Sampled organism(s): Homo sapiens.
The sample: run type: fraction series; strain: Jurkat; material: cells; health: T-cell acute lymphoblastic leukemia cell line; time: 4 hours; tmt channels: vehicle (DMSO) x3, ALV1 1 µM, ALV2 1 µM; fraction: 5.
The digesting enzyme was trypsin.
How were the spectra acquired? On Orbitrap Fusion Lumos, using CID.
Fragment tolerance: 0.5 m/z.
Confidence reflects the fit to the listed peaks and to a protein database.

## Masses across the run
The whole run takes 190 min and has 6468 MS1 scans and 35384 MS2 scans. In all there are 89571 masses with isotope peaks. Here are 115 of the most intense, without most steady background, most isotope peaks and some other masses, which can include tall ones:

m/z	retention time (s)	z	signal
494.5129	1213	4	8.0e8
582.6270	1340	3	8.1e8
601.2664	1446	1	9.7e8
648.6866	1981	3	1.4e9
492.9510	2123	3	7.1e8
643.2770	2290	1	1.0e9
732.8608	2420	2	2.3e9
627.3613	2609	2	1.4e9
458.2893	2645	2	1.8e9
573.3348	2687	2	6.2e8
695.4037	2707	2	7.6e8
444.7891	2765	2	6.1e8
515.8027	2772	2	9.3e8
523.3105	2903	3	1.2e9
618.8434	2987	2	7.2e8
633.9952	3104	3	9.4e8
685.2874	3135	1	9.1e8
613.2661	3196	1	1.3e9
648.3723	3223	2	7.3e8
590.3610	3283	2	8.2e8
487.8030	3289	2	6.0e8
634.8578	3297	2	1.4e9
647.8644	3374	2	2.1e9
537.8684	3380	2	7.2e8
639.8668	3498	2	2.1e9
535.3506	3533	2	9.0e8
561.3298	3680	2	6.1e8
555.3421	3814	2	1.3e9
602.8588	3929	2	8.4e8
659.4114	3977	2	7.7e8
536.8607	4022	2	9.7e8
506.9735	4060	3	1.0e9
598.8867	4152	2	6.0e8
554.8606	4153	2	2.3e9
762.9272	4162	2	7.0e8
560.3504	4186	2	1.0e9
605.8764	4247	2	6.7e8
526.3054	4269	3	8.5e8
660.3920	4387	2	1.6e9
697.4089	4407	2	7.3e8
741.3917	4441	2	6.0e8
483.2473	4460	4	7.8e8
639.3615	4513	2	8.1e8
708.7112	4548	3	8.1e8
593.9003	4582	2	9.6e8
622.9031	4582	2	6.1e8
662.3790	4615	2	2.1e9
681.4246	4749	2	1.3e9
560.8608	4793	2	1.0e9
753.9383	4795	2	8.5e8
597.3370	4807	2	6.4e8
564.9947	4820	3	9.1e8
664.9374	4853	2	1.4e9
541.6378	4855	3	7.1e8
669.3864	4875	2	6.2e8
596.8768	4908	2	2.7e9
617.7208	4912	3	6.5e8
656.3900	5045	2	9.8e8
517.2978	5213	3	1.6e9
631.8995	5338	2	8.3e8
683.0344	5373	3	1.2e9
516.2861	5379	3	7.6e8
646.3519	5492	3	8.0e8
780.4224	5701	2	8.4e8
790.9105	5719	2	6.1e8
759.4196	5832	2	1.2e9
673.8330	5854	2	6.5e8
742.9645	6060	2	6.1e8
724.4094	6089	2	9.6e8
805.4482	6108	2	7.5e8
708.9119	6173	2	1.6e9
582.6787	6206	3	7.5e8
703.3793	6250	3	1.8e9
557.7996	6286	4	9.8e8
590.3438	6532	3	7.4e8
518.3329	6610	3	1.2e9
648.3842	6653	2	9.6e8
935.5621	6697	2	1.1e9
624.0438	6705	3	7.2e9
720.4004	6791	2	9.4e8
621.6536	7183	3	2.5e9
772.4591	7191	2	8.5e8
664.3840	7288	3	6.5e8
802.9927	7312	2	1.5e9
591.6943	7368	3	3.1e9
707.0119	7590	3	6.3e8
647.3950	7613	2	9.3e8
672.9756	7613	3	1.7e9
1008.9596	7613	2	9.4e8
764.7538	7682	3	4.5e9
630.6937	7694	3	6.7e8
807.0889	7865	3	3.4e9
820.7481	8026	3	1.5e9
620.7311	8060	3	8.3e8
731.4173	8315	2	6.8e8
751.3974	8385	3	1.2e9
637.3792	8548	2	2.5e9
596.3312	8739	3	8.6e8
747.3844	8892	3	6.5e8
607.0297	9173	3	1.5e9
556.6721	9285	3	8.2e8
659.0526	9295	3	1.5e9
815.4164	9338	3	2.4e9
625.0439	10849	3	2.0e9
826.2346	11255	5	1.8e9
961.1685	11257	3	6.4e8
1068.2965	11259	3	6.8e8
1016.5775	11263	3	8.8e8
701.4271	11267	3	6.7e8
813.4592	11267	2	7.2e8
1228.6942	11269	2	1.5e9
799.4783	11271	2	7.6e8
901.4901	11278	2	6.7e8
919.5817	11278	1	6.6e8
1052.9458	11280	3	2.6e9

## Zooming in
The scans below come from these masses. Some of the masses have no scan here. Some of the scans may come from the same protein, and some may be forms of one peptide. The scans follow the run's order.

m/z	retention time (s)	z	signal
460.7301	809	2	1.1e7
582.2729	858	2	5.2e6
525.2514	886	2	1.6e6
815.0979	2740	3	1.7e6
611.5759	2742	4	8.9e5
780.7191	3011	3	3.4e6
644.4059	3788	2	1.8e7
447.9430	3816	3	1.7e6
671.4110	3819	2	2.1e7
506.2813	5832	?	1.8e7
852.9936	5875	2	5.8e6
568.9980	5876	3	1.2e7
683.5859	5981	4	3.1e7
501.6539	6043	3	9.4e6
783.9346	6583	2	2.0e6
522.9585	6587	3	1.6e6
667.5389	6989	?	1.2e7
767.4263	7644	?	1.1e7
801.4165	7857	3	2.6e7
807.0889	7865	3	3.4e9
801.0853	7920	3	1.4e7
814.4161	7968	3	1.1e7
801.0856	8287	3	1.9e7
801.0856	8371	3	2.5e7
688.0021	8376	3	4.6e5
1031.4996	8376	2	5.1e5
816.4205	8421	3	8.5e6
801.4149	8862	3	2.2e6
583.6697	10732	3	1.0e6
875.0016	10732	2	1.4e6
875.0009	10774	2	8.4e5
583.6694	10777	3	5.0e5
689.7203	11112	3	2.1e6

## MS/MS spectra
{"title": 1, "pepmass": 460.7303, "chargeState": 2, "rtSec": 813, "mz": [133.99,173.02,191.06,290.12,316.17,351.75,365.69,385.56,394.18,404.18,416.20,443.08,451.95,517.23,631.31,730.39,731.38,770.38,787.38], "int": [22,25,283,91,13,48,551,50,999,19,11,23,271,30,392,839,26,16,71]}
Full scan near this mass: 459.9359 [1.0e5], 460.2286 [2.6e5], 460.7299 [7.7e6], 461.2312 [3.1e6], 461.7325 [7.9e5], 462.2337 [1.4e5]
Identified fragments: [(133.99, "y1"), (173.02, "y2-18"), (191.06, "y2"), (290.12, "y3"), (404.18, "y4"), (416.20, "b2"), (451.95, "parent-18^2"), (517.23, "b3"), (631.31, "b4"), (730.39, "b5"), (731.38, "b5 M+1"), (770.38, "b6-17"), (787.38, "b6")]
Peptide call: [TMT6plex]-DATNVGD
Reliability: confident, 99%

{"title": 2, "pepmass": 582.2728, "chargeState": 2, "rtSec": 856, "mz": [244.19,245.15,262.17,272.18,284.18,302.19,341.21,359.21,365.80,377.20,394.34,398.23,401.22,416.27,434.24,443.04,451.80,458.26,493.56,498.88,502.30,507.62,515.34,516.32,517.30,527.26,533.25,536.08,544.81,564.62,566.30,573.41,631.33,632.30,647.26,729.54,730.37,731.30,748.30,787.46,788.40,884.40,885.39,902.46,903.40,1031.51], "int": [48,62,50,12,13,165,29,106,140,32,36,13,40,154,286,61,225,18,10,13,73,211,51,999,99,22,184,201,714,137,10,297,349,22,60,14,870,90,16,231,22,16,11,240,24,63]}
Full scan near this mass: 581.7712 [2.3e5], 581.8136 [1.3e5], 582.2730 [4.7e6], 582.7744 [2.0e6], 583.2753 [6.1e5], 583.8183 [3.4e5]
Relative to scan 1, this peptide measures about 243.08 Da heavier. Shared peaks include that scan's b2, b3, b4, b5 and b6. Shifted by that mass: that scan's y1 to 377.20 (y4 here), y2 to 434.24 (y5 here), y3 to 533.25 (y6 here), y4 to 647.26 (y7 here).
Identified fragments: [(244.19, "y3-18"), (245.15, "y3-17"), (262.17, "y3"), (359.21, "y4-18"), (377.20, "y4"), (398.23, "b2-18"), (416.27, "b2"), (434.24, "y5"), (515.34, "y6-18"), (517.30, "b3"), (533.25, "y6"), (573.41, "parent-18^2"), (631.33, "b4"), (632.30, "b4 M+1"), (647.26, "y7"), (730.37, "b5"), (787.46, "b6"), (788.40, "b6 M+1"), (902.46, "b7"), (903.40, "b7 M+1"), (1031.51, "b8")]
Peptide call: [TMT6plex]-DATNVGDEGG
Reliability: confident, 99%

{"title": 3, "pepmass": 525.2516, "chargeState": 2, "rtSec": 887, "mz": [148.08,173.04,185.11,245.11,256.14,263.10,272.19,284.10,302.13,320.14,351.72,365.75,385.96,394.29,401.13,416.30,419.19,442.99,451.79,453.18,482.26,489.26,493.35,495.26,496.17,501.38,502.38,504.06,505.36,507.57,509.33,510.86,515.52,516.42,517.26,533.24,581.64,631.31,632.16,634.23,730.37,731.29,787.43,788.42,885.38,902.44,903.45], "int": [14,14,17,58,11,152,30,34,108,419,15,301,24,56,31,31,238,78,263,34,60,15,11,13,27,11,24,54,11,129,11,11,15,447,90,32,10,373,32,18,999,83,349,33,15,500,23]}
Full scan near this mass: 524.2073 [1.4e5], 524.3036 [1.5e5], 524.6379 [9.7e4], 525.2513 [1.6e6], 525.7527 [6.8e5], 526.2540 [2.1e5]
Against scan 2, this peptide measures about 114.04 Da lighter. The peaks in common include that scan's b2, b3, b4, b5, b6 and b7. Shifted by that mass: that scan's y3 to 148.08 (y1 here), y4 to 263.10 (y2 here), y5 to 320.14 (y3 here), y6 to 419.19 (y4 here), y7 to 533.24 (y5 here).
Identified fragments: [(148.08, "y1"), (245.11, "y2-18"), (263.10, "y2"), (302.13, "y3-18"), (320.14, "y3"), (401.13, "y4-18"), (416.30, "b2"), (419.19, "y4"), (516.42, "parent-18^2"), (517.26, "b3"), (533.24, "y5"), (631.31, "b4"), (632.16, "b4 M+1"), (730.37, "b5"), (731.29, "b5 M+1"), (787.43, "b6"), (788.42, "b6 M+1"), (902.44, "b7"), (903.45, "b7 M+1")]
Peptide call: [TMT6plex]-DATNVGDE
Reliability: confident, 99%

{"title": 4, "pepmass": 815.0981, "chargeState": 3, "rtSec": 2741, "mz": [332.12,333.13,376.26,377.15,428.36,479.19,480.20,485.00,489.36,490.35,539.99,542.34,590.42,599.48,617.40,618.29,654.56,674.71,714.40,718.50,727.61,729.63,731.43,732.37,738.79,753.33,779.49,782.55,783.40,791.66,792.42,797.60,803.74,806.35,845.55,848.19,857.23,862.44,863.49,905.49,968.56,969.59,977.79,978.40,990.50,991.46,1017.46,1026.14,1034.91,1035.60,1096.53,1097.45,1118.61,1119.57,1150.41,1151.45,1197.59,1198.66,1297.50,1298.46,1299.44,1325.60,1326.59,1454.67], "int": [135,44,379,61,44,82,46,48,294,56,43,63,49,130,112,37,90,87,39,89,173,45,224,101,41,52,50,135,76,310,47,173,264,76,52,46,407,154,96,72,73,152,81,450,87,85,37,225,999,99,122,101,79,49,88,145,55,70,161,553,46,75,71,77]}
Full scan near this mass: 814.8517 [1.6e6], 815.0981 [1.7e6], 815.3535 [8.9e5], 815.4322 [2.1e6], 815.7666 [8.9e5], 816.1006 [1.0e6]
Identified fragments: [(376.26, "y1"), (377.15, "y1 M+1"), (428.36, "b2"), (489.36, "y2"), (490.35, "y2 M+1"), (542.34, "b4"), (590.42, "b12-18^2"), (599.48, "b12^2 or y3-18"), (617.40, "y3"), (618.29, "y3 M+1"), (654.56, "b13-18^2"), (714.40, "y4-17"), (718.50, "b14-18^2"), (727.61, "b14^2"), (731.43, "y4"), (732.37, "y4 M+1"), (753.33, "b7"), (782.55, "b15-18^2"), (791.66, "b15^2"), (857.23, "b16^2"), (862.44, "y5"), (863.49, "y5 M+1"), (968.56, "b10"), (978.40, "b18^2"), (990.50, "y6"), (1034.91, "b19^2"), (1096.53, "b11"), (1097.45, "b11 M+1"), (1118.61, "y7"), (1119.57, "y7 M+1"), (1197.59, "b12"), (1325.60, "b13"), (1326.59, "b13 M+1")]
Peptide call: [TMT6plex]-PTGGPGGGGTQTQQQMNQLK[TMT6plex]
Reliability: confident, 99%

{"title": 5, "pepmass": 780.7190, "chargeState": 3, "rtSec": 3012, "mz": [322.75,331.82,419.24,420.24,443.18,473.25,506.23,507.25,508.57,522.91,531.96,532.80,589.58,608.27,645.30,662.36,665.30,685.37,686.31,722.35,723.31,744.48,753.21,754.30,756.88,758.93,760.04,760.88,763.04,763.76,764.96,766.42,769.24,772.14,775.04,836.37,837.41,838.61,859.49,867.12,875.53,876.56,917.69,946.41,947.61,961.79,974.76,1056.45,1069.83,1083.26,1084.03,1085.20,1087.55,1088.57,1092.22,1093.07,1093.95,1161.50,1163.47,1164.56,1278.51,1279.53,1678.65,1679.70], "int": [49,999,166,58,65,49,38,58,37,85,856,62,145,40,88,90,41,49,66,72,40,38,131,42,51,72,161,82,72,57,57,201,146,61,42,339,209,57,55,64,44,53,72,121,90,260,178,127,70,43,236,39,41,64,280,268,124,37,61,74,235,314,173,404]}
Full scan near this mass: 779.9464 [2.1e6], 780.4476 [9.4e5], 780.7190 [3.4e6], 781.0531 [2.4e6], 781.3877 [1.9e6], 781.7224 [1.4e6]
Identified fragments: [(331.82, "y5^2"), (419.24, "y3"), (420.24, "y3 M+1"), (507.25, "b2"), (522.91, "y9-18^2"), (531.96, "y9^2"), (589.58, "y10^2"), (608.27, "b3"), (645.30, "y5-17 or y11-17^2"), (662.36, "y5"), (665.30, "b4"), (722.35, "b5"), (723.31, "b5 M+1"), (753.21, "y13^2"), (836.37, "b6"), (837.41, "b6 M+1"), (859.49, "y7-17"), (867.12, "y16^2"), (876.56, "y7"), (917.69, "y17^2"), (946.41, "y8-17"), (947.61, "y8-17 M+1"), (961.79, "b16^2"), (974.76, "y18^2"), (1163.47, "b9"), (1278.51, "b10"), (1678.65, "b14")]
Peptide call: [TMT6plex]-YNTGGNPTEDVSVN[Deamidated]SRPFR
Reliability: confident, 99%

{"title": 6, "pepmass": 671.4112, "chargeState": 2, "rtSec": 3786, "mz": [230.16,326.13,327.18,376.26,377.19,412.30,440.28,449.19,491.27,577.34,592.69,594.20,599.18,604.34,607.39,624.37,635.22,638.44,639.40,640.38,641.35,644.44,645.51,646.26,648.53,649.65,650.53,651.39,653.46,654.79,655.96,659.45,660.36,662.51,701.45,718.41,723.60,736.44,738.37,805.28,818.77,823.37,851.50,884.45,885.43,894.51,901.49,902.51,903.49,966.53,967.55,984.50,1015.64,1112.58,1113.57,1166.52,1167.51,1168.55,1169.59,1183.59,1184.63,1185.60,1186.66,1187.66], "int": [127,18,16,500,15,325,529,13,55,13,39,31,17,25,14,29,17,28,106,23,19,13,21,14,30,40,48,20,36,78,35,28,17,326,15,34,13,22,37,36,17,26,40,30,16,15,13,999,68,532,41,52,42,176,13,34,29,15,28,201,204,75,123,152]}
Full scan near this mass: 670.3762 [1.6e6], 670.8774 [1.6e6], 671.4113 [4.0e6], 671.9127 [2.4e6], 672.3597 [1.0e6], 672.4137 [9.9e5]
Identified fragments: [(376.26, "y1"), (377.19, "y1 M+1"), (412.30, "a2"), (440.28, "b2"), (491.27, "y2"), (604.34, "y3"), (624.37, "b4"), (662.51, "parent-18^2"), (718.41, "y4"), (738.37, "b5"), (851.50, "b6"), (884.45, "y6-18"), (902.51, "y6"), (903.49, "y6 M+1"), (966.53, "b7"), (967.55, "b7 M+1"), (1015.64, "y7")]
Peptide call: [TMT6plex]-PIPSNIDK[TMT6plex]
Reliability: confident, 99%

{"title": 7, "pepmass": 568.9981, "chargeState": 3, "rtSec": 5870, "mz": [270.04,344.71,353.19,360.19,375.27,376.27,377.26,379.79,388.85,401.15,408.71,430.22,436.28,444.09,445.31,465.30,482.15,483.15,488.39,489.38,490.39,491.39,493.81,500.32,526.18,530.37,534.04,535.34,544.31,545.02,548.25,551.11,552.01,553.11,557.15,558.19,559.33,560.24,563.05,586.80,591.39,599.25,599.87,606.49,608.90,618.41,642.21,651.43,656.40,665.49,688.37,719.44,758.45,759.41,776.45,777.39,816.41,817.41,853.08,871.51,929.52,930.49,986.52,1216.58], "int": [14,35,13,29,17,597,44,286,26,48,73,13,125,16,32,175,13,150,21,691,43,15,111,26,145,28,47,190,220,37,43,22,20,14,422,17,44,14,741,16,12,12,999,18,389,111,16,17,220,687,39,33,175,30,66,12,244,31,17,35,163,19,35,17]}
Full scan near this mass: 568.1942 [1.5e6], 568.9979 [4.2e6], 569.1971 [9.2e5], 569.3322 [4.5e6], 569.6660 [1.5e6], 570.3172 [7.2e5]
Identified fragments: [(344.71, "b4^2"), (360.19, "y4^2"), (376.27, "y1"), (377.26, "y1 M+1"), (379.79, "y5-18^2"), (388.85, "y5^2"), (408.71, "b5^2"), (436.28, "y6-18^2"), (445.31, "y6^2"), (465.30, "b6^2"), (489.38, "y2"), (490.39, "y2 M+1"), (493.81, "b7^2"), (500.32, "y7-18^2"), (535.34, "b8-18^2"), (544.31, "b8^2"), (559.33, "b3"), (560.24, "b3 M+1"), (563.05, "parent-18^3"), (599.87, "b9-18^2"), (608.90, "b9^2"), (618.41, "y3"), (656.40, "b10-18^2"), (665.49, "b10^2"), (688.37, "b4"), (719.44, "y4"), (758.45, "y5-18"), (776.45, "y5"), (777.39, "y5 M+1"), (816.41, "b5"), (817.41, "b5 M+1"), (871.51, "y6-18"), (929.52, "b6"), (930.49, "b6 M+1"), (986.52, "b7"), (1216.58, "b9")]
Peptide call: [TMT6plex]-SIEEQLGTEIK[TMT6plex]
Reliability: confident, 99%

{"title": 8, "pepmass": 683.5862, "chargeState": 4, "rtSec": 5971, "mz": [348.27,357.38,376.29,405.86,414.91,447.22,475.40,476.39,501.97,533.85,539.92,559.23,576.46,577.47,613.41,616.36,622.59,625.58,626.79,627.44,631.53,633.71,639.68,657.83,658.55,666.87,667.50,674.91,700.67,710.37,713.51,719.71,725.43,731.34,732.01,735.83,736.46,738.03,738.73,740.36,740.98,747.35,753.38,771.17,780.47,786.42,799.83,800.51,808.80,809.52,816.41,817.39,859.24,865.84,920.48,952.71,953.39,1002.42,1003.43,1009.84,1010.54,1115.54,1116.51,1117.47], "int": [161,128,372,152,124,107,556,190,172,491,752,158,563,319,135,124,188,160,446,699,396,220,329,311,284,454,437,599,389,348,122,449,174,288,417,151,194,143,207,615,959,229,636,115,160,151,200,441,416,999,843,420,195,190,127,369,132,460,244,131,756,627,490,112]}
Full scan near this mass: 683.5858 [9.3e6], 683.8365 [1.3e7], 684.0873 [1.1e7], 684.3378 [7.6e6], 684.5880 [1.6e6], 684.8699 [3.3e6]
Identified fragments: [(357.38, "y4^2"), (376.29, "y1"), (414.91, "y5^2"), (475.40, "y2"), (476.39, "y2 M+1"), (539.92, "y12^3"), (559.23, "b3"), (576.46, "y3"), (616.36, "b4"), (626.79, "b9^2"), (639.68, "y14^3"), (666.87, "y10^2"), (700.67, "b10^2"), (713.51, "y4"), (731.34, "y11-18^2"), (735.83, "b11^2"), (740.36, "y11^2"), (808.80, "y12^2"), (816.41, "b6"), (817.39, "b6 M+1"), (865.84, "y13^2"), (952.71, "b15^2"), (1002.42, "b7"), (1003.43, "b7 M+1"), (1009.84, "b16^2"), (1115.54, "b8"), (1116.51, "b8 M+1")]
Peptide call: [TMT6plex]-EAEGAEWLHFASC[Carbamidomethyl]GEDHTVK[TMT6plex]
Reliability: confident, 99%

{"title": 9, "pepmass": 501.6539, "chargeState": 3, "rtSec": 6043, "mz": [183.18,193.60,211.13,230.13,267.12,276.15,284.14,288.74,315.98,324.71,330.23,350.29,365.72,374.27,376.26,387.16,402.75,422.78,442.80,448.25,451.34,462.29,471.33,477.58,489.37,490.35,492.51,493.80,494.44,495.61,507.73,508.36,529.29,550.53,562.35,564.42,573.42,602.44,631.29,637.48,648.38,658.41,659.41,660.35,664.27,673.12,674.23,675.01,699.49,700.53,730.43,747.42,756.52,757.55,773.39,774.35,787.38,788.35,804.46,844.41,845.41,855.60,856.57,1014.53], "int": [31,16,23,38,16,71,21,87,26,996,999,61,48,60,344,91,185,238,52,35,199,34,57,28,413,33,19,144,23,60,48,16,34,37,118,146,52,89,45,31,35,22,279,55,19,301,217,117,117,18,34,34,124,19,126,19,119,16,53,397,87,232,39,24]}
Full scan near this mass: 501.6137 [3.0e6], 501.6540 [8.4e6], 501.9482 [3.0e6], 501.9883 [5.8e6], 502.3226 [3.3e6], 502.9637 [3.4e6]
Identified fragments: [(324.71, "b3^2"), (350.29, "y4^2"), (374.27, "b4^2"), (376.26, "y1"), (402.75, "b5^2"), (451.34, "b6^2"), (471.33, "y2-18"), (489.37, "y2"), (490.35, "y2 M+1"), (507.73, "b7^2"), (564.42, "b8^2"), (602.44, "y3"), (631.29, "b3-17"), (648.38, "b3"), (699.49, "y4"), (700.53, "y4 M+1"), (730.43, "b4-17"), (747.42, "b4"), (756.52, "y5"), (757.55, "y5 M+1"), (804.46, "b5"), (855.60, "y6"), (856.57, "y6 M+1"), (1014.53, "b7")]
Peptide call: [TMT6plex]-RFDVGPILK[TMT6plex]
Reliability: confident, 99%

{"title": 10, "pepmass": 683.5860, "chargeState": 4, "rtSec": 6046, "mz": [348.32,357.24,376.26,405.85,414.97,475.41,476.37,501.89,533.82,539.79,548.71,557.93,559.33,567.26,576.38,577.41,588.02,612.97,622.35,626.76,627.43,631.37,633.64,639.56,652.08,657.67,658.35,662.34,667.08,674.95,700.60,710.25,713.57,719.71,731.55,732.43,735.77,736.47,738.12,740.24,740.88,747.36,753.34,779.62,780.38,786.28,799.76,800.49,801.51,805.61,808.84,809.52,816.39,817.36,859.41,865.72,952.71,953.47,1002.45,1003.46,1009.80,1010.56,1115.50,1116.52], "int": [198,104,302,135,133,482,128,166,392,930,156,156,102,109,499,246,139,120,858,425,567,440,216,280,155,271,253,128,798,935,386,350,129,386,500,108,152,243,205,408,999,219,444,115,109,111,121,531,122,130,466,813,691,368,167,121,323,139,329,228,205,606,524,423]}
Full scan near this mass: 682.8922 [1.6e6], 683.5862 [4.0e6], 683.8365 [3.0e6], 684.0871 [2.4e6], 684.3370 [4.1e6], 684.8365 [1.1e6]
Same precursor as scan 8. Recurring here: scan 8's y4^2, y5^2, y10^2, y11^2, y12^2, y12^3, y13^2 and y14^3.
Identified fragments: [(357.24, "y4^2"), (376.26, "y1"), (414.97, "y5^2"), (475.41, "y2"), (476.37, "y2 M+1"), (539.79, "y12^3"), (559.33, "b3"), (576.38, "y3"), (577.41, "y3 M+1"), (588.02, "y8^2"), (626.76, "b9^2"), (639.56, "y14^3"), (667.08, "y10^2"), (700.60, "b10^2"), (713.57, "y4"), (735.77, "b11^2"), (740.24, "y11^2"), (753.34, "b18^3"), (779.62, "b12^2"), (808.84, "y12^2"), (816.39, "b6"), (817.36, "b6 M+1"), (859.41, "b13^2"), (865.72, "y13^2"), (952.71, "b15^2"), (1002.45, "b7"), (1003.46, "b7 M+1"), (1009.80, "b16^2"), (1115.50, "b8"), (1116.52, "b8 M+1")]
Peptide call: [TMT6plex]-EAEGAEWLHFASC[Carbamidomethyl]GEDHTVK[TMT6plex]
Reliability: confident, 99%

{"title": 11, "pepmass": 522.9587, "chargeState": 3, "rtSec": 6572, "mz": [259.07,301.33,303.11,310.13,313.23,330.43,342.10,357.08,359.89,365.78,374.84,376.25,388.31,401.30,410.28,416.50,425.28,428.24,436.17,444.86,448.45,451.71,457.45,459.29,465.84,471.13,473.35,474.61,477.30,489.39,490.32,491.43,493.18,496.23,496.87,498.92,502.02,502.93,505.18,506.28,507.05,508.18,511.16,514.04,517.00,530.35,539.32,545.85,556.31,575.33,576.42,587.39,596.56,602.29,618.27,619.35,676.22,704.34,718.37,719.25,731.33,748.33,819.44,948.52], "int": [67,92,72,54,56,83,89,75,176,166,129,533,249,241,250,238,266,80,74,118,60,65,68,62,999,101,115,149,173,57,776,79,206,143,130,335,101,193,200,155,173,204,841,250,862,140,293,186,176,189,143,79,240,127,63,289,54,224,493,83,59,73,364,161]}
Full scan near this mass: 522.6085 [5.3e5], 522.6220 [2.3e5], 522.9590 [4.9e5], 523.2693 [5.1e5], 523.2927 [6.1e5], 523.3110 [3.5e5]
Identified fragments: [(310.13, "y3^2"), (359.89, "b4^2"), (374.84, "y4^2"), (376.25, "y1"), (401.30, "b5-18^2"), (410.28, "b5^2"), (425.28, "y5^2"), (465.84, "b6-18^2"), (490.32, "y2"), (491.43, "y2 M+1"), (508.18, "b2"), (517.00, "parent-18^3"), (530.35, "y7^2 or b7-18^2"), (539.32, "b7^2"), (596.56, "b8^2"), (602.29, "y3-17"), (619.35, "y3"), (718.37, "b4"), (719.25, "b4 M+1"), (731.33, "y4-17"), (748.33, "y4"), (819.44, "b5"), (948.52, "b6")]
Peptide call: [TMT6plex]-MFPLTEENK[TMT6plex]
Reliability: confident, 99%

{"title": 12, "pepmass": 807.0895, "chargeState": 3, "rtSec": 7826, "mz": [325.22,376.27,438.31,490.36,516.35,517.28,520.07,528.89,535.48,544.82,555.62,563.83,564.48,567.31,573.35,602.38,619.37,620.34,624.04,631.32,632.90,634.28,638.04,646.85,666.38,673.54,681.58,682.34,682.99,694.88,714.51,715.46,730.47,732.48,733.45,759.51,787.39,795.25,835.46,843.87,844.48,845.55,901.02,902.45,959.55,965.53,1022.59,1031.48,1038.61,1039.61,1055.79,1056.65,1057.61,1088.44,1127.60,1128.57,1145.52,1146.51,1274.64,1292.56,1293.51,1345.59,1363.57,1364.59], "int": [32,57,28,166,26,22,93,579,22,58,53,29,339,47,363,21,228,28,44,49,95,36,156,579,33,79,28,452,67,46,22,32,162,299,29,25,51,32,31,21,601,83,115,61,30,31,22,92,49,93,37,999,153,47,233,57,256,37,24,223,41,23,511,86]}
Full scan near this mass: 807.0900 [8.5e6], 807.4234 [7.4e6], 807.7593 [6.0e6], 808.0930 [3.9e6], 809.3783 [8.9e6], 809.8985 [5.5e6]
Relative to scan 2, the neutral mass is about 1255.72 Da heavier. Recurring here: that scan's b4, b5, b6, b7 and b8.
Identified fragments: [(376.27, "y1"), (490.36, "y2"), (528.89, "y7^2"), (544.82, "b9^2"), (564.48, "y8^2 or b10-18^2"), (573.35, "b10^2"), (602.38, "y3-17"), (619.37, "y3"), (620.34, "y3 M+1"), (631.32, "b4"), (638.04, "y9^2 or b11-18^2"), (646.85, "b11^2"), (666.38, "y10^2"), (682.34, "b12^2"), (694.88, "y11^2"), (714.51, "y4-18"), (715.46, "y4-17"), (730.47, "b5"), (732.48, "y4"), (733.45, "y4 M+1"), (787.39, "b6"), (835.46, "b15-18^2"), (844.48, "b15^2"), (901.02, "b16^2"), (902.45, "b7"), (959.55, "y6"), (965.53, "b17^2"), (1022.59, "b18^2"), (1031.48, "b8"), (1039.61, "y7-17"), (1056.65, "y7"), (1057.61, "y7 M+1"), (1088.44, "b9"), (1127.60, "y8"), (1128.57, "y8 M+1"), (1145.52, "b10"), (1146.51, "b10 M+1"), (1292.56, "b11"), (1293.51, "b11 M+1"), (1345.59, "b12-18"), (1363.57, "b12"), (1364.59, "b12 M+1")]
Peptide call: [TMT6plex]-DATNVGDEGGFAPNILENK[TMT6plex]
Reliability: confident, 99%

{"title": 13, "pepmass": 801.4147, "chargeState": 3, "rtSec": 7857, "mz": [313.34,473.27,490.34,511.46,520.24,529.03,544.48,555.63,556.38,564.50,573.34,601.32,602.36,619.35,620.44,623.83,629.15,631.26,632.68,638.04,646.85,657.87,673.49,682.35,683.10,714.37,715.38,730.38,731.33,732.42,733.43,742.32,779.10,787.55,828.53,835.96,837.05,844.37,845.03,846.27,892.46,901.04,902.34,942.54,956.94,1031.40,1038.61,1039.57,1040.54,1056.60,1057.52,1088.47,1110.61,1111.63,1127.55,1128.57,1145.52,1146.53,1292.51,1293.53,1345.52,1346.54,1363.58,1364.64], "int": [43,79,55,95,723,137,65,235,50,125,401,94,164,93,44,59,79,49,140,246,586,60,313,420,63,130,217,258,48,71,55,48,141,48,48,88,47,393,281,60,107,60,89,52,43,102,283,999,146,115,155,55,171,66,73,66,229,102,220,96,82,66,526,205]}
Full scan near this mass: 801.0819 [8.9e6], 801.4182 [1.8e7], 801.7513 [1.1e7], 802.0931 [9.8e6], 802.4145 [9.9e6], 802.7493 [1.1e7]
Relative to scan 12, this peptide measures about 17.02 Da lighter. The peaks in common include that scan's b10^2, b11, b11^2, b12, b12^2, y2, y3 and y4. Shifted by that mass, divided by the ion's charge: scan 12's b15^2 to 835.96, b16^2 to 892.46, b17^2 to 956.94, y6 to 942.54, y7 to 1039.57.
Identified fragments: [(473.27, "y2-17"), (490.34, "y2"), (520.24, "y7^2"), (564.50, "b10-18^2"), (573.34, "b10^2"), (601.32, "y3-18"), (602.36, "y3-17"), (619.35, "y3"), (631.26, "b4"), (638.04, "b11-18^2"), (646.85, "b11^2"), (657.87, "y10^2"), (673.49, "b12-18^2"), (682.35, "b12^2"), (714.37, "y4-18"), (715.38, "y4-17"), (730.38, "b5"), (731.33, "b5 M+1"), (732.42, "y4"), (835.96, "b15^2"), (892.46, "b16^2"), (902.34, "b7"), (942.54, "y6"), (956.94, "b17^2"), (1031.40, "b8"), (1039.57, "y7"), (1040.54, "y7 M+1"), (1088.47, "b9"), (1110.61, "y8"), (1111.63, "y8 M+1"), (1127.55, "b10-18"), (1128.57, "b10-18 M+1"), (1145.52, "b10"), (1146.53, "b10 M+1"), (1292.51, "b11"), (1293.53, "b11 M+1"), (1363.58, "b12"), (1364.64, "b12 M+1")]
Peptide call: [TMT6plex]-DATNVGDEGGFAPN[Ammonia-loss]ILENK[TMT6plex]
Reliability: likely, 70%

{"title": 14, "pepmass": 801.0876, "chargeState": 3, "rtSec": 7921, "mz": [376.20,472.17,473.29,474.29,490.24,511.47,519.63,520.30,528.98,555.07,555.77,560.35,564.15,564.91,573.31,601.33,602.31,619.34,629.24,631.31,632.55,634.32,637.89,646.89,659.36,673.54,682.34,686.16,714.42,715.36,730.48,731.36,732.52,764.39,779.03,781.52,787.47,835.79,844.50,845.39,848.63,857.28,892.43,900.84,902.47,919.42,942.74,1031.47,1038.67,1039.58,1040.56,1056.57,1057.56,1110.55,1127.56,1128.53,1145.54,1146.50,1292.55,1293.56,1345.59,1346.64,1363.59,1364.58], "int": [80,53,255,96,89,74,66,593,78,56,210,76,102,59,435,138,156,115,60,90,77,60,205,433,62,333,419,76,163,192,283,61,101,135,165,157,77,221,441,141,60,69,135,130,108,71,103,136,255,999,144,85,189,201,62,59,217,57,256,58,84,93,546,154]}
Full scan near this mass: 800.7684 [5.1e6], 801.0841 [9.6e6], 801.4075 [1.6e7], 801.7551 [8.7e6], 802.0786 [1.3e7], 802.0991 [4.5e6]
Identified fragments: -
Peptide call: unknown

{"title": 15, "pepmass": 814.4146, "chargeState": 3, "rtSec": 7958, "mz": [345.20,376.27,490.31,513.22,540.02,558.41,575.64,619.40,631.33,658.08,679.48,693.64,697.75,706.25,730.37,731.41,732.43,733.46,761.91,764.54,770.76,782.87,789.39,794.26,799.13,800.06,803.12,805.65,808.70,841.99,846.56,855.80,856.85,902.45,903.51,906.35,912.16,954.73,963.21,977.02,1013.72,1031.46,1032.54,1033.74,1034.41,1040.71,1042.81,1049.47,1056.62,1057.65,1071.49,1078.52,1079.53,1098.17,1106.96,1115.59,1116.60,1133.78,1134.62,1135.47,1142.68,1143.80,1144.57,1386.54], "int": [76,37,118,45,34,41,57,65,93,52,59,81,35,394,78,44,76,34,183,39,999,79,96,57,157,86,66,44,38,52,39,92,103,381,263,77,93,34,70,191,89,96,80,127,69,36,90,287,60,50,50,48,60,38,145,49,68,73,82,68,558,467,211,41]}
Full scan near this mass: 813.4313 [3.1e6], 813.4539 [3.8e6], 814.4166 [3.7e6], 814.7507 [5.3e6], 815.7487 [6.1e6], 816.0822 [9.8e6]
Identified fragments: -
Peptide call: no peptide assigned

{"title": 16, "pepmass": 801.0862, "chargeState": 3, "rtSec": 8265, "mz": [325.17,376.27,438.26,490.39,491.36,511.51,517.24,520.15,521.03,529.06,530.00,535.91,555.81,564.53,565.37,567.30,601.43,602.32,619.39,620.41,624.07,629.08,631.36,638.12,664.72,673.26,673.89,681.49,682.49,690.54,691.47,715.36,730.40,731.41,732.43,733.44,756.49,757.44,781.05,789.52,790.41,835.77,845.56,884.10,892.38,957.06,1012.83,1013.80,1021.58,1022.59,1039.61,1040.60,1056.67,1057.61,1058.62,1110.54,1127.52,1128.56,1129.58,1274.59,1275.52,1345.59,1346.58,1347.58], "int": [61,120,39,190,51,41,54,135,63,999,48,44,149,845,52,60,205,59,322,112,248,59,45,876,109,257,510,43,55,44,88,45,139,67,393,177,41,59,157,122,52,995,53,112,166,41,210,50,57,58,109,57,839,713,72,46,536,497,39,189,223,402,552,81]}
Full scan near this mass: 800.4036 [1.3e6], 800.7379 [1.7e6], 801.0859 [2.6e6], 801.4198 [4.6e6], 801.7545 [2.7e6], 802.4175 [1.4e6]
Compared with scan 12, the neutral mass is about 18.01 Da lighter. The peaks in common include that scan's b4, b5, y1, y2, y3, y4, y7 and y7^2. Shifted by that mass, divided by the ion's charge: that scan's b9^2 to 535.91, b11 to 1274.59, b12 to 1345.59, b12^2 to 673.26, b15^2 to 835.77.
Identified fragments: [(376.27, "y1"), (490.39, "y2"), (491.36, "y2 M+1"), (517.24, "b3"), (529.06, "y7^2"), (535.91, "b9^2"), (564.53, "b10^2 or y8^2"), (601.43, "y3-18"), (619.39, "y3"), (620.41, "y3 M+1"), (631.36, "b4"), (638.12, "y9^2 or b11^2"), (673.26, "b12^2"), (715.36, "y4-17"), (730.40, "b5"), (731.41, "b5 M+1"), (732.43, "y4"), (733.44, "y4 M+1"), (835.77, "b15^2"), (845.56, "y5"), (892.38, "b16^2"), (1039.61, "y7-17"), (1040.60, "y7-17 M+1"), (1056.67, "y7"), (1057.61, "y7 M+1"), (1127.52, "b10 or y8"), (1274.59, "b11"), (1345.59, "b12")]
Peptide call: [TMT6plex]-DATNVGD[Dehydrated]EGGFAPNILENK[TMT6plex]
Reliability: likely, 70%
Could also be: [TMT6plex]-DATNVGDE[Dehydrated]GGFAPNILENK[TMT6plex] (unlikely, 5%)
Positional isomers that this scan does not fully resolve.

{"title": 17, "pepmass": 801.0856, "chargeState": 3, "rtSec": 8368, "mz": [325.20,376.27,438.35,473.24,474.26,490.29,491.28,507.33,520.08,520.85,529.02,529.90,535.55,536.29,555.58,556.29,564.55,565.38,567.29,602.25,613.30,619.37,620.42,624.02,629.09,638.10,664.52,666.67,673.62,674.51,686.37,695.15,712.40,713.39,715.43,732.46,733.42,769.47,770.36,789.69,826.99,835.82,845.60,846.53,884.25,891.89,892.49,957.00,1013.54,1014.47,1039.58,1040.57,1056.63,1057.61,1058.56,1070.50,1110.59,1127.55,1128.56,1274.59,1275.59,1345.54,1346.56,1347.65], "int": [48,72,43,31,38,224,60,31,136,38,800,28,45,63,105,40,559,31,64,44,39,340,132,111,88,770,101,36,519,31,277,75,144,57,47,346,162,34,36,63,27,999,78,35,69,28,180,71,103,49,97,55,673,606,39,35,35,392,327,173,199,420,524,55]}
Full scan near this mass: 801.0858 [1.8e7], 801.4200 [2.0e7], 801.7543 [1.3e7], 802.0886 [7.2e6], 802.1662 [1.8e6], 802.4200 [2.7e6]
Identified fragments: [(376.27, "y1"), (490.29, "y2"), (491.28, "y2 M+1"), (529.02, "y7^2"), (564.55, "b10^2 or y8^2"), (613.30, "b4"), (619.37, "y3"), (620.42, "y3 M+1"), (629.09, "y9-18^2 or b11-18^2"), (638.10, "y9^2 or b11^2"), (664.52, "b12-18^2"), (673.62, "b12^2"), (686.37, "y11-17^2 or y11-18^2"), (712.40, "b5"), (713.39, "b5 M+1"), (715.43, "y4-17"), (732.46, "y4"), (733.42, "y4 M+1"), (769.47, "b6"), (835.82, "b15^2"), (891.89, "b16^2"), (1013.54, "b8 or b18^2"), (1039.58, "y7-17"), (1040.57, "y7-17 M+1"), (1056.63, "y7"), (1070.50, "b9"), (1127.55, "b10 or y8"), (1274.59, "b11"), (1345.54, "b12")]
Peptide call: [TMT6plex]-D[Dehydrated]ATNVGDEGGFAPNILENK[TMT6plex]
Reliability: possible, 45%
Could also be: [TMT6plex]-DAT[Dehydrated]NVGDEGGFAPNILENK[TMT6plex] (unlikely, 35%)
Positional isomers that this scan does not fully resolve.

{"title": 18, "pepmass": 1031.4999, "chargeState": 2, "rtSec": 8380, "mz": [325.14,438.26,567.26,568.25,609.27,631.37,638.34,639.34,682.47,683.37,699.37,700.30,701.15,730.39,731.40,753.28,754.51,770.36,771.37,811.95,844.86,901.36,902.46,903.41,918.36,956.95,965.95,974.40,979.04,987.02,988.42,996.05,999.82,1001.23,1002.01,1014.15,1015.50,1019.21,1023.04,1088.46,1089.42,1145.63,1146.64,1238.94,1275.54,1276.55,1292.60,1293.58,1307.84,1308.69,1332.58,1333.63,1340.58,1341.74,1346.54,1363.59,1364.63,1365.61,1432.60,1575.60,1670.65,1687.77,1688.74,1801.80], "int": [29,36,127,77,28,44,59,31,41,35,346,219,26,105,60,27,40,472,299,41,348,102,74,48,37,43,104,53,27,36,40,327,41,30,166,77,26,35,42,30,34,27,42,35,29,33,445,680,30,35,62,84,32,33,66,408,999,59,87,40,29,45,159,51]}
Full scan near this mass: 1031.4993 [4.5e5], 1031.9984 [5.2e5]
Relative to scan 12, the neutral mass is about 357.26 Da lighter. Recurring here: that scan's b4, b5, b7, b9, b10, b11 and b12. Shifted by that mass: that scan's y7 to 699.37 (y6 here), y8 to 770.36 (y7 here).
Identified fragments: [(631.37, "b4"), (699.37, "y6"), (730.39, "b5"), (731.40, "b5 M+1"), (770.36, "y7"), (771.37, "y7 M+1"), (902.46, "b7"), (903.41, "b7 M+1"), (974.40, "y9"), (1088.46, "b9"), (1145.63, "b10"), (1292.60, "b11"), (1332.58, "y13"), (1346.54, "b12-17"), (1363.59, "b12"), (1432.60, "a13"), (1687.77, "b15")]
Peptide call: [TMT6plex]-DATNVGDEGGFAPNILEN
Reliability: confident, 99%

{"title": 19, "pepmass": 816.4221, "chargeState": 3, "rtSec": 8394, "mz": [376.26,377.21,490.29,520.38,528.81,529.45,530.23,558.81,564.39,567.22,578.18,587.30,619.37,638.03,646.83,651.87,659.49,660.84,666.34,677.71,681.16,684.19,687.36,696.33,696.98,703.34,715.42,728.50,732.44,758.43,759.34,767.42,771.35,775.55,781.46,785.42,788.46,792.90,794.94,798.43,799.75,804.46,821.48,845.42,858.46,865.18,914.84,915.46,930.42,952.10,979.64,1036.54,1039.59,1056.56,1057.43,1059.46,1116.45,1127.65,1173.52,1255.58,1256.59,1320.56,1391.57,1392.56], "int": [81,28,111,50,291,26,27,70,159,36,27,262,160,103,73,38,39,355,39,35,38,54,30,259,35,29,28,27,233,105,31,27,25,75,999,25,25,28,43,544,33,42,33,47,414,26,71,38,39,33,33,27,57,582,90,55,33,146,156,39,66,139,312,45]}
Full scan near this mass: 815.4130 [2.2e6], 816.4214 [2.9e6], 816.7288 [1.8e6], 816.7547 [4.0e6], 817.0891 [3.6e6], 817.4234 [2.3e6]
Relative to scan 12, the neutral mass is about 28.00 Da heavier. Shared peaks include that scan's y1, y2, y3, y4, y7, y7^2, y8 and y10^2. Shifted by that mass, divided by the ion's charge: scan 12's b5 to 758.43, b7 to 930.42, b8 to 1059.46, b9 to 1116.45, b9^2 to 558.81.
Identified fragments: [(376.26, "y1"), (377.21, "y1 M+1"), (490.29, "y2"), (528.81, "y7^2"), (558.81, "b9^2"), (564.39, "y8^2"), (587.30, "b10^2"), (619.37, "y3"), (638.03, "y9^2"), (660.84, "b11^2"), (666.34, "y10^2"), (696.33, "b12^2"), (715.42, "y4-17"), (732.44, "y4"), (758.43, "b5"), (798.43, "b6-17"), (858.46, "b15^2"), (930.42, "b7"), (952.10, "y16^2"), (979.64, "b17^2"), (1036.54, "b18^2"), (1039.59, "y7-17"), (1056.56, "y7"), (1057.43, "y7 M+1"), (1059.46, "b8"), (1116.45, "b9"), (1127.65, "y8"), (1173.52, "b10"), (1320.56, "b11"), (1391.57, "b12"), (1392.56, "b12 M+1")]
Peptide call: [TMT6plex]-DAT[Formyl]NVGDEGGFAPNILENK[TMT6plex]
Reliability: probable, 85%

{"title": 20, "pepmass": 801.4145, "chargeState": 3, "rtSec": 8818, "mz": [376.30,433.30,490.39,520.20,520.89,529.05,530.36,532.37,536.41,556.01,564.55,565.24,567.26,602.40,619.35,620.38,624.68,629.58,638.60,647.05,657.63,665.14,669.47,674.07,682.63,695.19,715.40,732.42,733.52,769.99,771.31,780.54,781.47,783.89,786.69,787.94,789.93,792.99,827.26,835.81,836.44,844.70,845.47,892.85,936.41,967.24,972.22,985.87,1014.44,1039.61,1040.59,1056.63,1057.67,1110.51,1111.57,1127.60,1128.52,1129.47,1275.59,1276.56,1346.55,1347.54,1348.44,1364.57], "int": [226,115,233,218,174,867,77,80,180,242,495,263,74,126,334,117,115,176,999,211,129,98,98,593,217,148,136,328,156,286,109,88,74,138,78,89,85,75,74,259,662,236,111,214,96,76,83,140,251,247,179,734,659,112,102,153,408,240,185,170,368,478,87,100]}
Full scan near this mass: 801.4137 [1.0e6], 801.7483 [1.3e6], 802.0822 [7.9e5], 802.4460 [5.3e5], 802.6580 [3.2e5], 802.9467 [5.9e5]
Compared with scan 12, this peptide measures about 17.03 Da lighter. Recurring here: that scan's y1, y2, y3, y4, y7, y7^2, y8 and y11^2. Shifted by that mass, divided by the ion's charge: that scan's b8 to 1014.44, b9^2 to 536.41, b10 to 1128.52, b10^2 to 565.24, b11 to 1275.59.
Identified fragments: [(376.30, "y1"), (490.39, "y2"), (529.05, "y7^2"), (536.41, "b9^2"), (565.24, "b10^2"), (619.35, "y3"), (620.38, "y3 M+1"), (674.07, "b12^2"), (695.19, "y11^2"), (715.40, "y4-17"), (732.42, "y4"), (733.52, "y4 M+1"), (835.81, "b15^2"), (1014.44, "b8"), (1039.61, "y7-17"), (1040.59, "y7-17 M+1"), (1056.63, "y7"), (1110.51, "b10-18"), (1127.60, "y8"), (1128.52, "b10"), (1129.47, "b10 M+1"), (1275.59, "b11"), (1276.56, "b11 M+1"), (1346.55, "b12")]
Peptide call: [TMT6plex]-DATN[Ammonia-loss]VGDEGGFAPNILENK[TMT6plex]
Reliability: likely, 65%

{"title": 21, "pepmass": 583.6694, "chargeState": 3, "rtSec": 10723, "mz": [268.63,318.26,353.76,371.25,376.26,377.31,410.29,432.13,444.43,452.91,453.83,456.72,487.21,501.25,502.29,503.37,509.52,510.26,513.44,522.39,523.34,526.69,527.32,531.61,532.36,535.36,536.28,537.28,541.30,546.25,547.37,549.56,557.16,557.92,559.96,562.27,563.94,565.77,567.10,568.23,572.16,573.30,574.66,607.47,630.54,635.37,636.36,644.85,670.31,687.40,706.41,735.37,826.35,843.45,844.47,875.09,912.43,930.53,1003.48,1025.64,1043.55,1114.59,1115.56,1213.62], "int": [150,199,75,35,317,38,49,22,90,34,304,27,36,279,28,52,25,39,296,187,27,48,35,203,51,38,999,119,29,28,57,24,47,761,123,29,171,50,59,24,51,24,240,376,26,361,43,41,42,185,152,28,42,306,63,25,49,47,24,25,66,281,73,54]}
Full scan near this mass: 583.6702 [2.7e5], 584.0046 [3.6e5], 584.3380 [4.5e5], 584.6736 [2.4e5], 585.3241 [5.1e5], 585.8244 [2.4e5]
Identified fragments: [(268.63, "y2^2"), (318.26, "y3^2"), (353.76, "y4^2"), (376.26, "y1"), (377.31, "y1 M+1"), (410.29, "y5^2"), (453.83, "y6^2"), (456.72, "b10-18^2"), (503.37, "y7^2"), (513.44, "b11-18^2"), (522.39, "b11^2"), (531.61, "y8^2"), (536.28, "y2"), (537.28, "y2 M+1"), (546.25, "a6"), (557.92, "b12^2"), (607.47, "b13^2"), (635.37, "y3"), (636.36, "y3 M+1"), (644.85, "y10^2"), (670.31, "b7-17"), (687.40, "b7"), (706.41, "y4"), (843.45, "b9"), (844.47, "b9 M+1"), (930.53, "b10"), (1043.55, "b11"), (1114.59, "b12"), (1115.56, "b12 M+1"), (1213.62, "b13")]
Peptide call: FGANAILGVSLAVC[Carbamidomethyl]K[TMT6plex]
Reliability: confident, 99%

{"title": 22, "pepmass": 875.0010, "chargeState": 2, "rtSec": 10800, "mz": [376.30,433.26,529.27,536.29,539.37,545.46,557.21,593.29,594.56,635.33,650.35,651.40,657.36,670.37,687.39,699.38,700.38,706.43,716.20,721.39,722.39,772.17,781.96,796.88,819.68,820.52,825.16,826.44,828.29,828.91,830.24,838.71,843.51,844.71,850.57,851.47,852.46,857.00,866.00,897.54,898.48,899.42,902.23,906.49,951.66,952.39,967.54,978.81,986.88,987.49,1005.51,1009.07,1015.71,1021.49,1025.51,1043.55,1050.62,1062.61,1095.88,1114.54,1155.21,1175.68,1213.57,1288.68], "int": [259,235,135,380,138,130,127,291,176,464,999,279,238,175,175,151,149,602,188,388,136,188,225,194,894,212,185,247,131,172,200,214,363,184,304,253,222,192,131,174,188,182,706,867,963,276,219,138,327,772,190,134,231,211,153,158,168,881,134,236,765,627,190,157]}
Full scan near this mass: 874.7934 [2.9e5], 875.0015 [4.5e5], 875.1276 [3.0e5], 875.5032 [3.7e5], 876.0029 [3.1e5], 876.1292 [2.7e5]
Same neutral mass as scan 21, in a different charge state. Shared peaks include scan 21's b9, b11, b12, b13, y1, y2, y3 and y4.
Identified fragments: [(376.30, "y1"), (433.26, "a5"), (536.29, "y2"), (557.21, "b6-17"), (635.33, "y3"), (670.37, "b7-17"), (687.39, "b7"), (706.43, "y4"), (819.68, "y5"), (820.52, "y5 M+1"), (826.44, "b9-17"), (843.51, "b9"), (844.71, "b9 M+1"), (866.00, "parent-18^2"), (906.49, "y6"), (1005.51, "y7"), (1025.51, "b11-18"), (1043.55, "b11"), (1062.61, "y8"), (1114.54, "b12"), (1175.68, "y9"), (1213.57, "b13"), (1288.68, "y10")]
Peptide call: FGANAILGVSLAVC[Carbamidomethyl]K[TMT6plex]
Reliability: confident, 99%

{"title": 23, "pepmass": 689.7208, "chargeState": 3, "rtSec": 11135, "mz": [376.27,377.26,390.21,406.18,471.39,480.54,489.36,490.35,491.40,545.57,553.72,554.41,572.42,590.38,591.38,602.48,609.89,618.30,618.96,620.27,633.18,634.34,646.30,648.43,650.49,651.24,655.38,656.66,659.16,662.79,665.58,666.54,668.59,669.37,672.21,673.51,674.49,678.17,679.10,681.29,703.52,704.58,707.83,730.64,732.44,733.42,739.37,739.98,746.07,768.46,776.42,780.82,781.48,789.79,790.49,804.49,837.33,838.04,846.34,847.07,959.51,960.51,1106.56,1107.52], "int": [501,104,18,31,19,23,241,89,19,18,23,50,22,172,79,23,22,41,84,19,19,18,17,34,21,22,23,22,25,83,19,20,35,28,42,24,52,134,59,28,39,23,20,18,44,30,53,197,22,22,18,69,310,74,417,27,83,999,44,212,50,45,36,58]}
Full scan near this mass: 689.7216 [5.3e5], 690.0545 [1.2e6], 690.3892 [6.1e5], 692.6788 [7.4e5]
Identified fragments: [(376.27, "y1"), (377.26, "y1 M+1"), (489.36, "y2"), (572.42, "y3-18"), (590.38, "y3"), (618.30, "b8^2"), (668.59, "y9^2"), (703.52, "y4"), (704.58, "y4 M+1"), (732.44, "b4"), (739.37, "b10^2"), (837.33, "b12-18^2"), (959.51, "b6"), (1106.56, "b7")]
Peptide call: [TMT6plex]-PYEINLM[Oxidation]EELTLK[TMT6plex]
Reliability: confident, 99%

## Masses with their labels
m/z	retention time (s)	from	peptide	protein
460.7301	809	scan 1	[TMT6plex]-DATNVGD	ENO1 (or a close relative)
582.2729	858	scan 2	[TMT6plex]-DATNVGDEGG	ENO1 (or a close relative)
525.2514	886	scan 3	[TMT6plex]-DATNVGDE	ENO1 (or a close relative)
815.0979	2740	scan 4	[TMT6plex]-PTGGPGGGGTQTQQQMNQLK[TMT6plex]	DDX6
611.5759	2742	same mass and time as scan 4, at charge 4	[TMT6plex]-PTGGPGGGGTQTQQQMNQLK[TMT6plex]	DDX6
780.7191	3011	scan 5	[TMT6plex]-YNTGGNPTEDVSVN[Deamidated]SRPFR	FYB1
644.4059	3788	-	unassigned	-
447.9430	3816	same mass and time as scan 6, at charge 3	[TMT6plex]-PIPSNIDK[TMT6plex]	DDX6
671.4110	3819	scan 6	[TMT6plex]-PIPSNIDK[TMT6plex]	DDX6
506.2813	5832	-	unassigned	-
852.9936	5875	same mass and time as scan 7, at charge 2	[TMT6plex]-SIEEQLGTEIK[TMT6plex]	DDX6
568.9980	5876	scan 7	[TMT6plex]-SIEEQLGTEIK[TMT6plex]	DDX6
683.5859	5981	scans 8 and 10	[TMT6plex]-EAEGAEWLHFASC[Carbamidomethyl]GEDHTVK[TMT6plex]	ELP2
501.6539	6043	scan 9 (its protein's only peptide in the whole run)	[TMT6plex]-RFDVGPILK[TMT6plex]	MTFMT (rests on one peptide)
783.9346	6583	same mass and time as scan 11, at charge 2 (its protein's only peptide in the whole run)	[TMT6plex]-MFPLTEENK[TMT6plex]	PUS10 (rests on one peptide)
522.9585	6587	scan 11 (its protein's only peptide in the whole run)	[TMT6plex]-MFPLTEENK[TMT6plex]	PUS10 (rests on one peptide)
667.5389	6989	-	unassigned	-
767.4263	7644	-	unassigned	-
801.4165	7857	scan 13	[TMT6plex]-DATNVGDEGGFAPN[Ammonia-loss]ILENK[TMT6plex] (uncertain)	ENO1, if the peptide is right
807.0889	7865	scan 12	[TMT6plex]-DATNVGDEGGFAPNILENK[TMT6plex]	ENO1
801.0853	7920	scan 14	unassigned	-
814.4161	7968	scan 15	unassigned	-
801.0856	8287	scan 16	[TMT6plex]-DATNVGD[Dehydrated]EGGFAPNILENK[TMT6plex] (uncertain)	ENO1, if the peptide is right
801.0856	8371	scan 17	[TMT6plex]-D[Dehydrated]ATNVGDEGGFAPNILENK[TMT6plex] (site uncertain)	ENO1
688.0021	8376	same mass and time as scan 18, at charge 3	[TMT6plex]-DATNVGDEGGFAPNILEN	ENO1 (or a close relative)
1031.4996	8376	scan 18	[TMT6plex]-DATNVGDEGGFAPNILEN	ENO1 (or a close relative)
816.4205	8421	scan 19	[TMT6plex]-DAT[Formyl]NVGDEGGFAPNILENK[TMT6plex]	ENO1
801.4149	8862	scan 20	[TMT6plex]-DATN[Ammonia-loss]VGDEGGFAPNILENK[TMT6plex] (uncertain)	ENO1, if the peptide is right
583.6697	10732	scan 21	FGANAILGVSLAVC[Carbamidomethyl]K[TMT6plex]	ENO1 (or a close relative)
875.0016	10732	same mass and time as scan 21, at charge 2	FGANAILGVSLAVC[Carbamidomethyl]K[TMT6plex]	ENO1 (or a close relative)
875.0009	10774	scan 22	FGANAILGVSLAVC[Carbamidomethyl]K[TMT6plex]	ENO1 (or a close relative)
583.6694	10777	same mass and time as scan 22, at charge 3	FGANAILGVSLAVC[Carbamidomethyl]K[TMT6plex]	ENO1 (or a close relative)
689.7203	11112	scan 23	[TMT6plex]-PYEINLM[Oxidation]EELTLK[TMT6plex]	DDX6

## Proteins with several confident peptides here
- Scans 1, 2, 3, 12, 17, 18, 19, 21 and 22: 6 peptides of Alpha-enolase (ENO1, P06733). These scans cover residues 106-120 and 203-221 of its 434 residues. 5 of the peptides could also come from a close relative. Scans 13, 16 and 20 may belong here too.
- Scans 4, 6, 7 and 23: 4 peptides of Probable ATP-dependent RNA helicase DDX6 (DDX6, P26196). These scans cover residues 27-46, 295-307 and 448-466 of its 483 residues.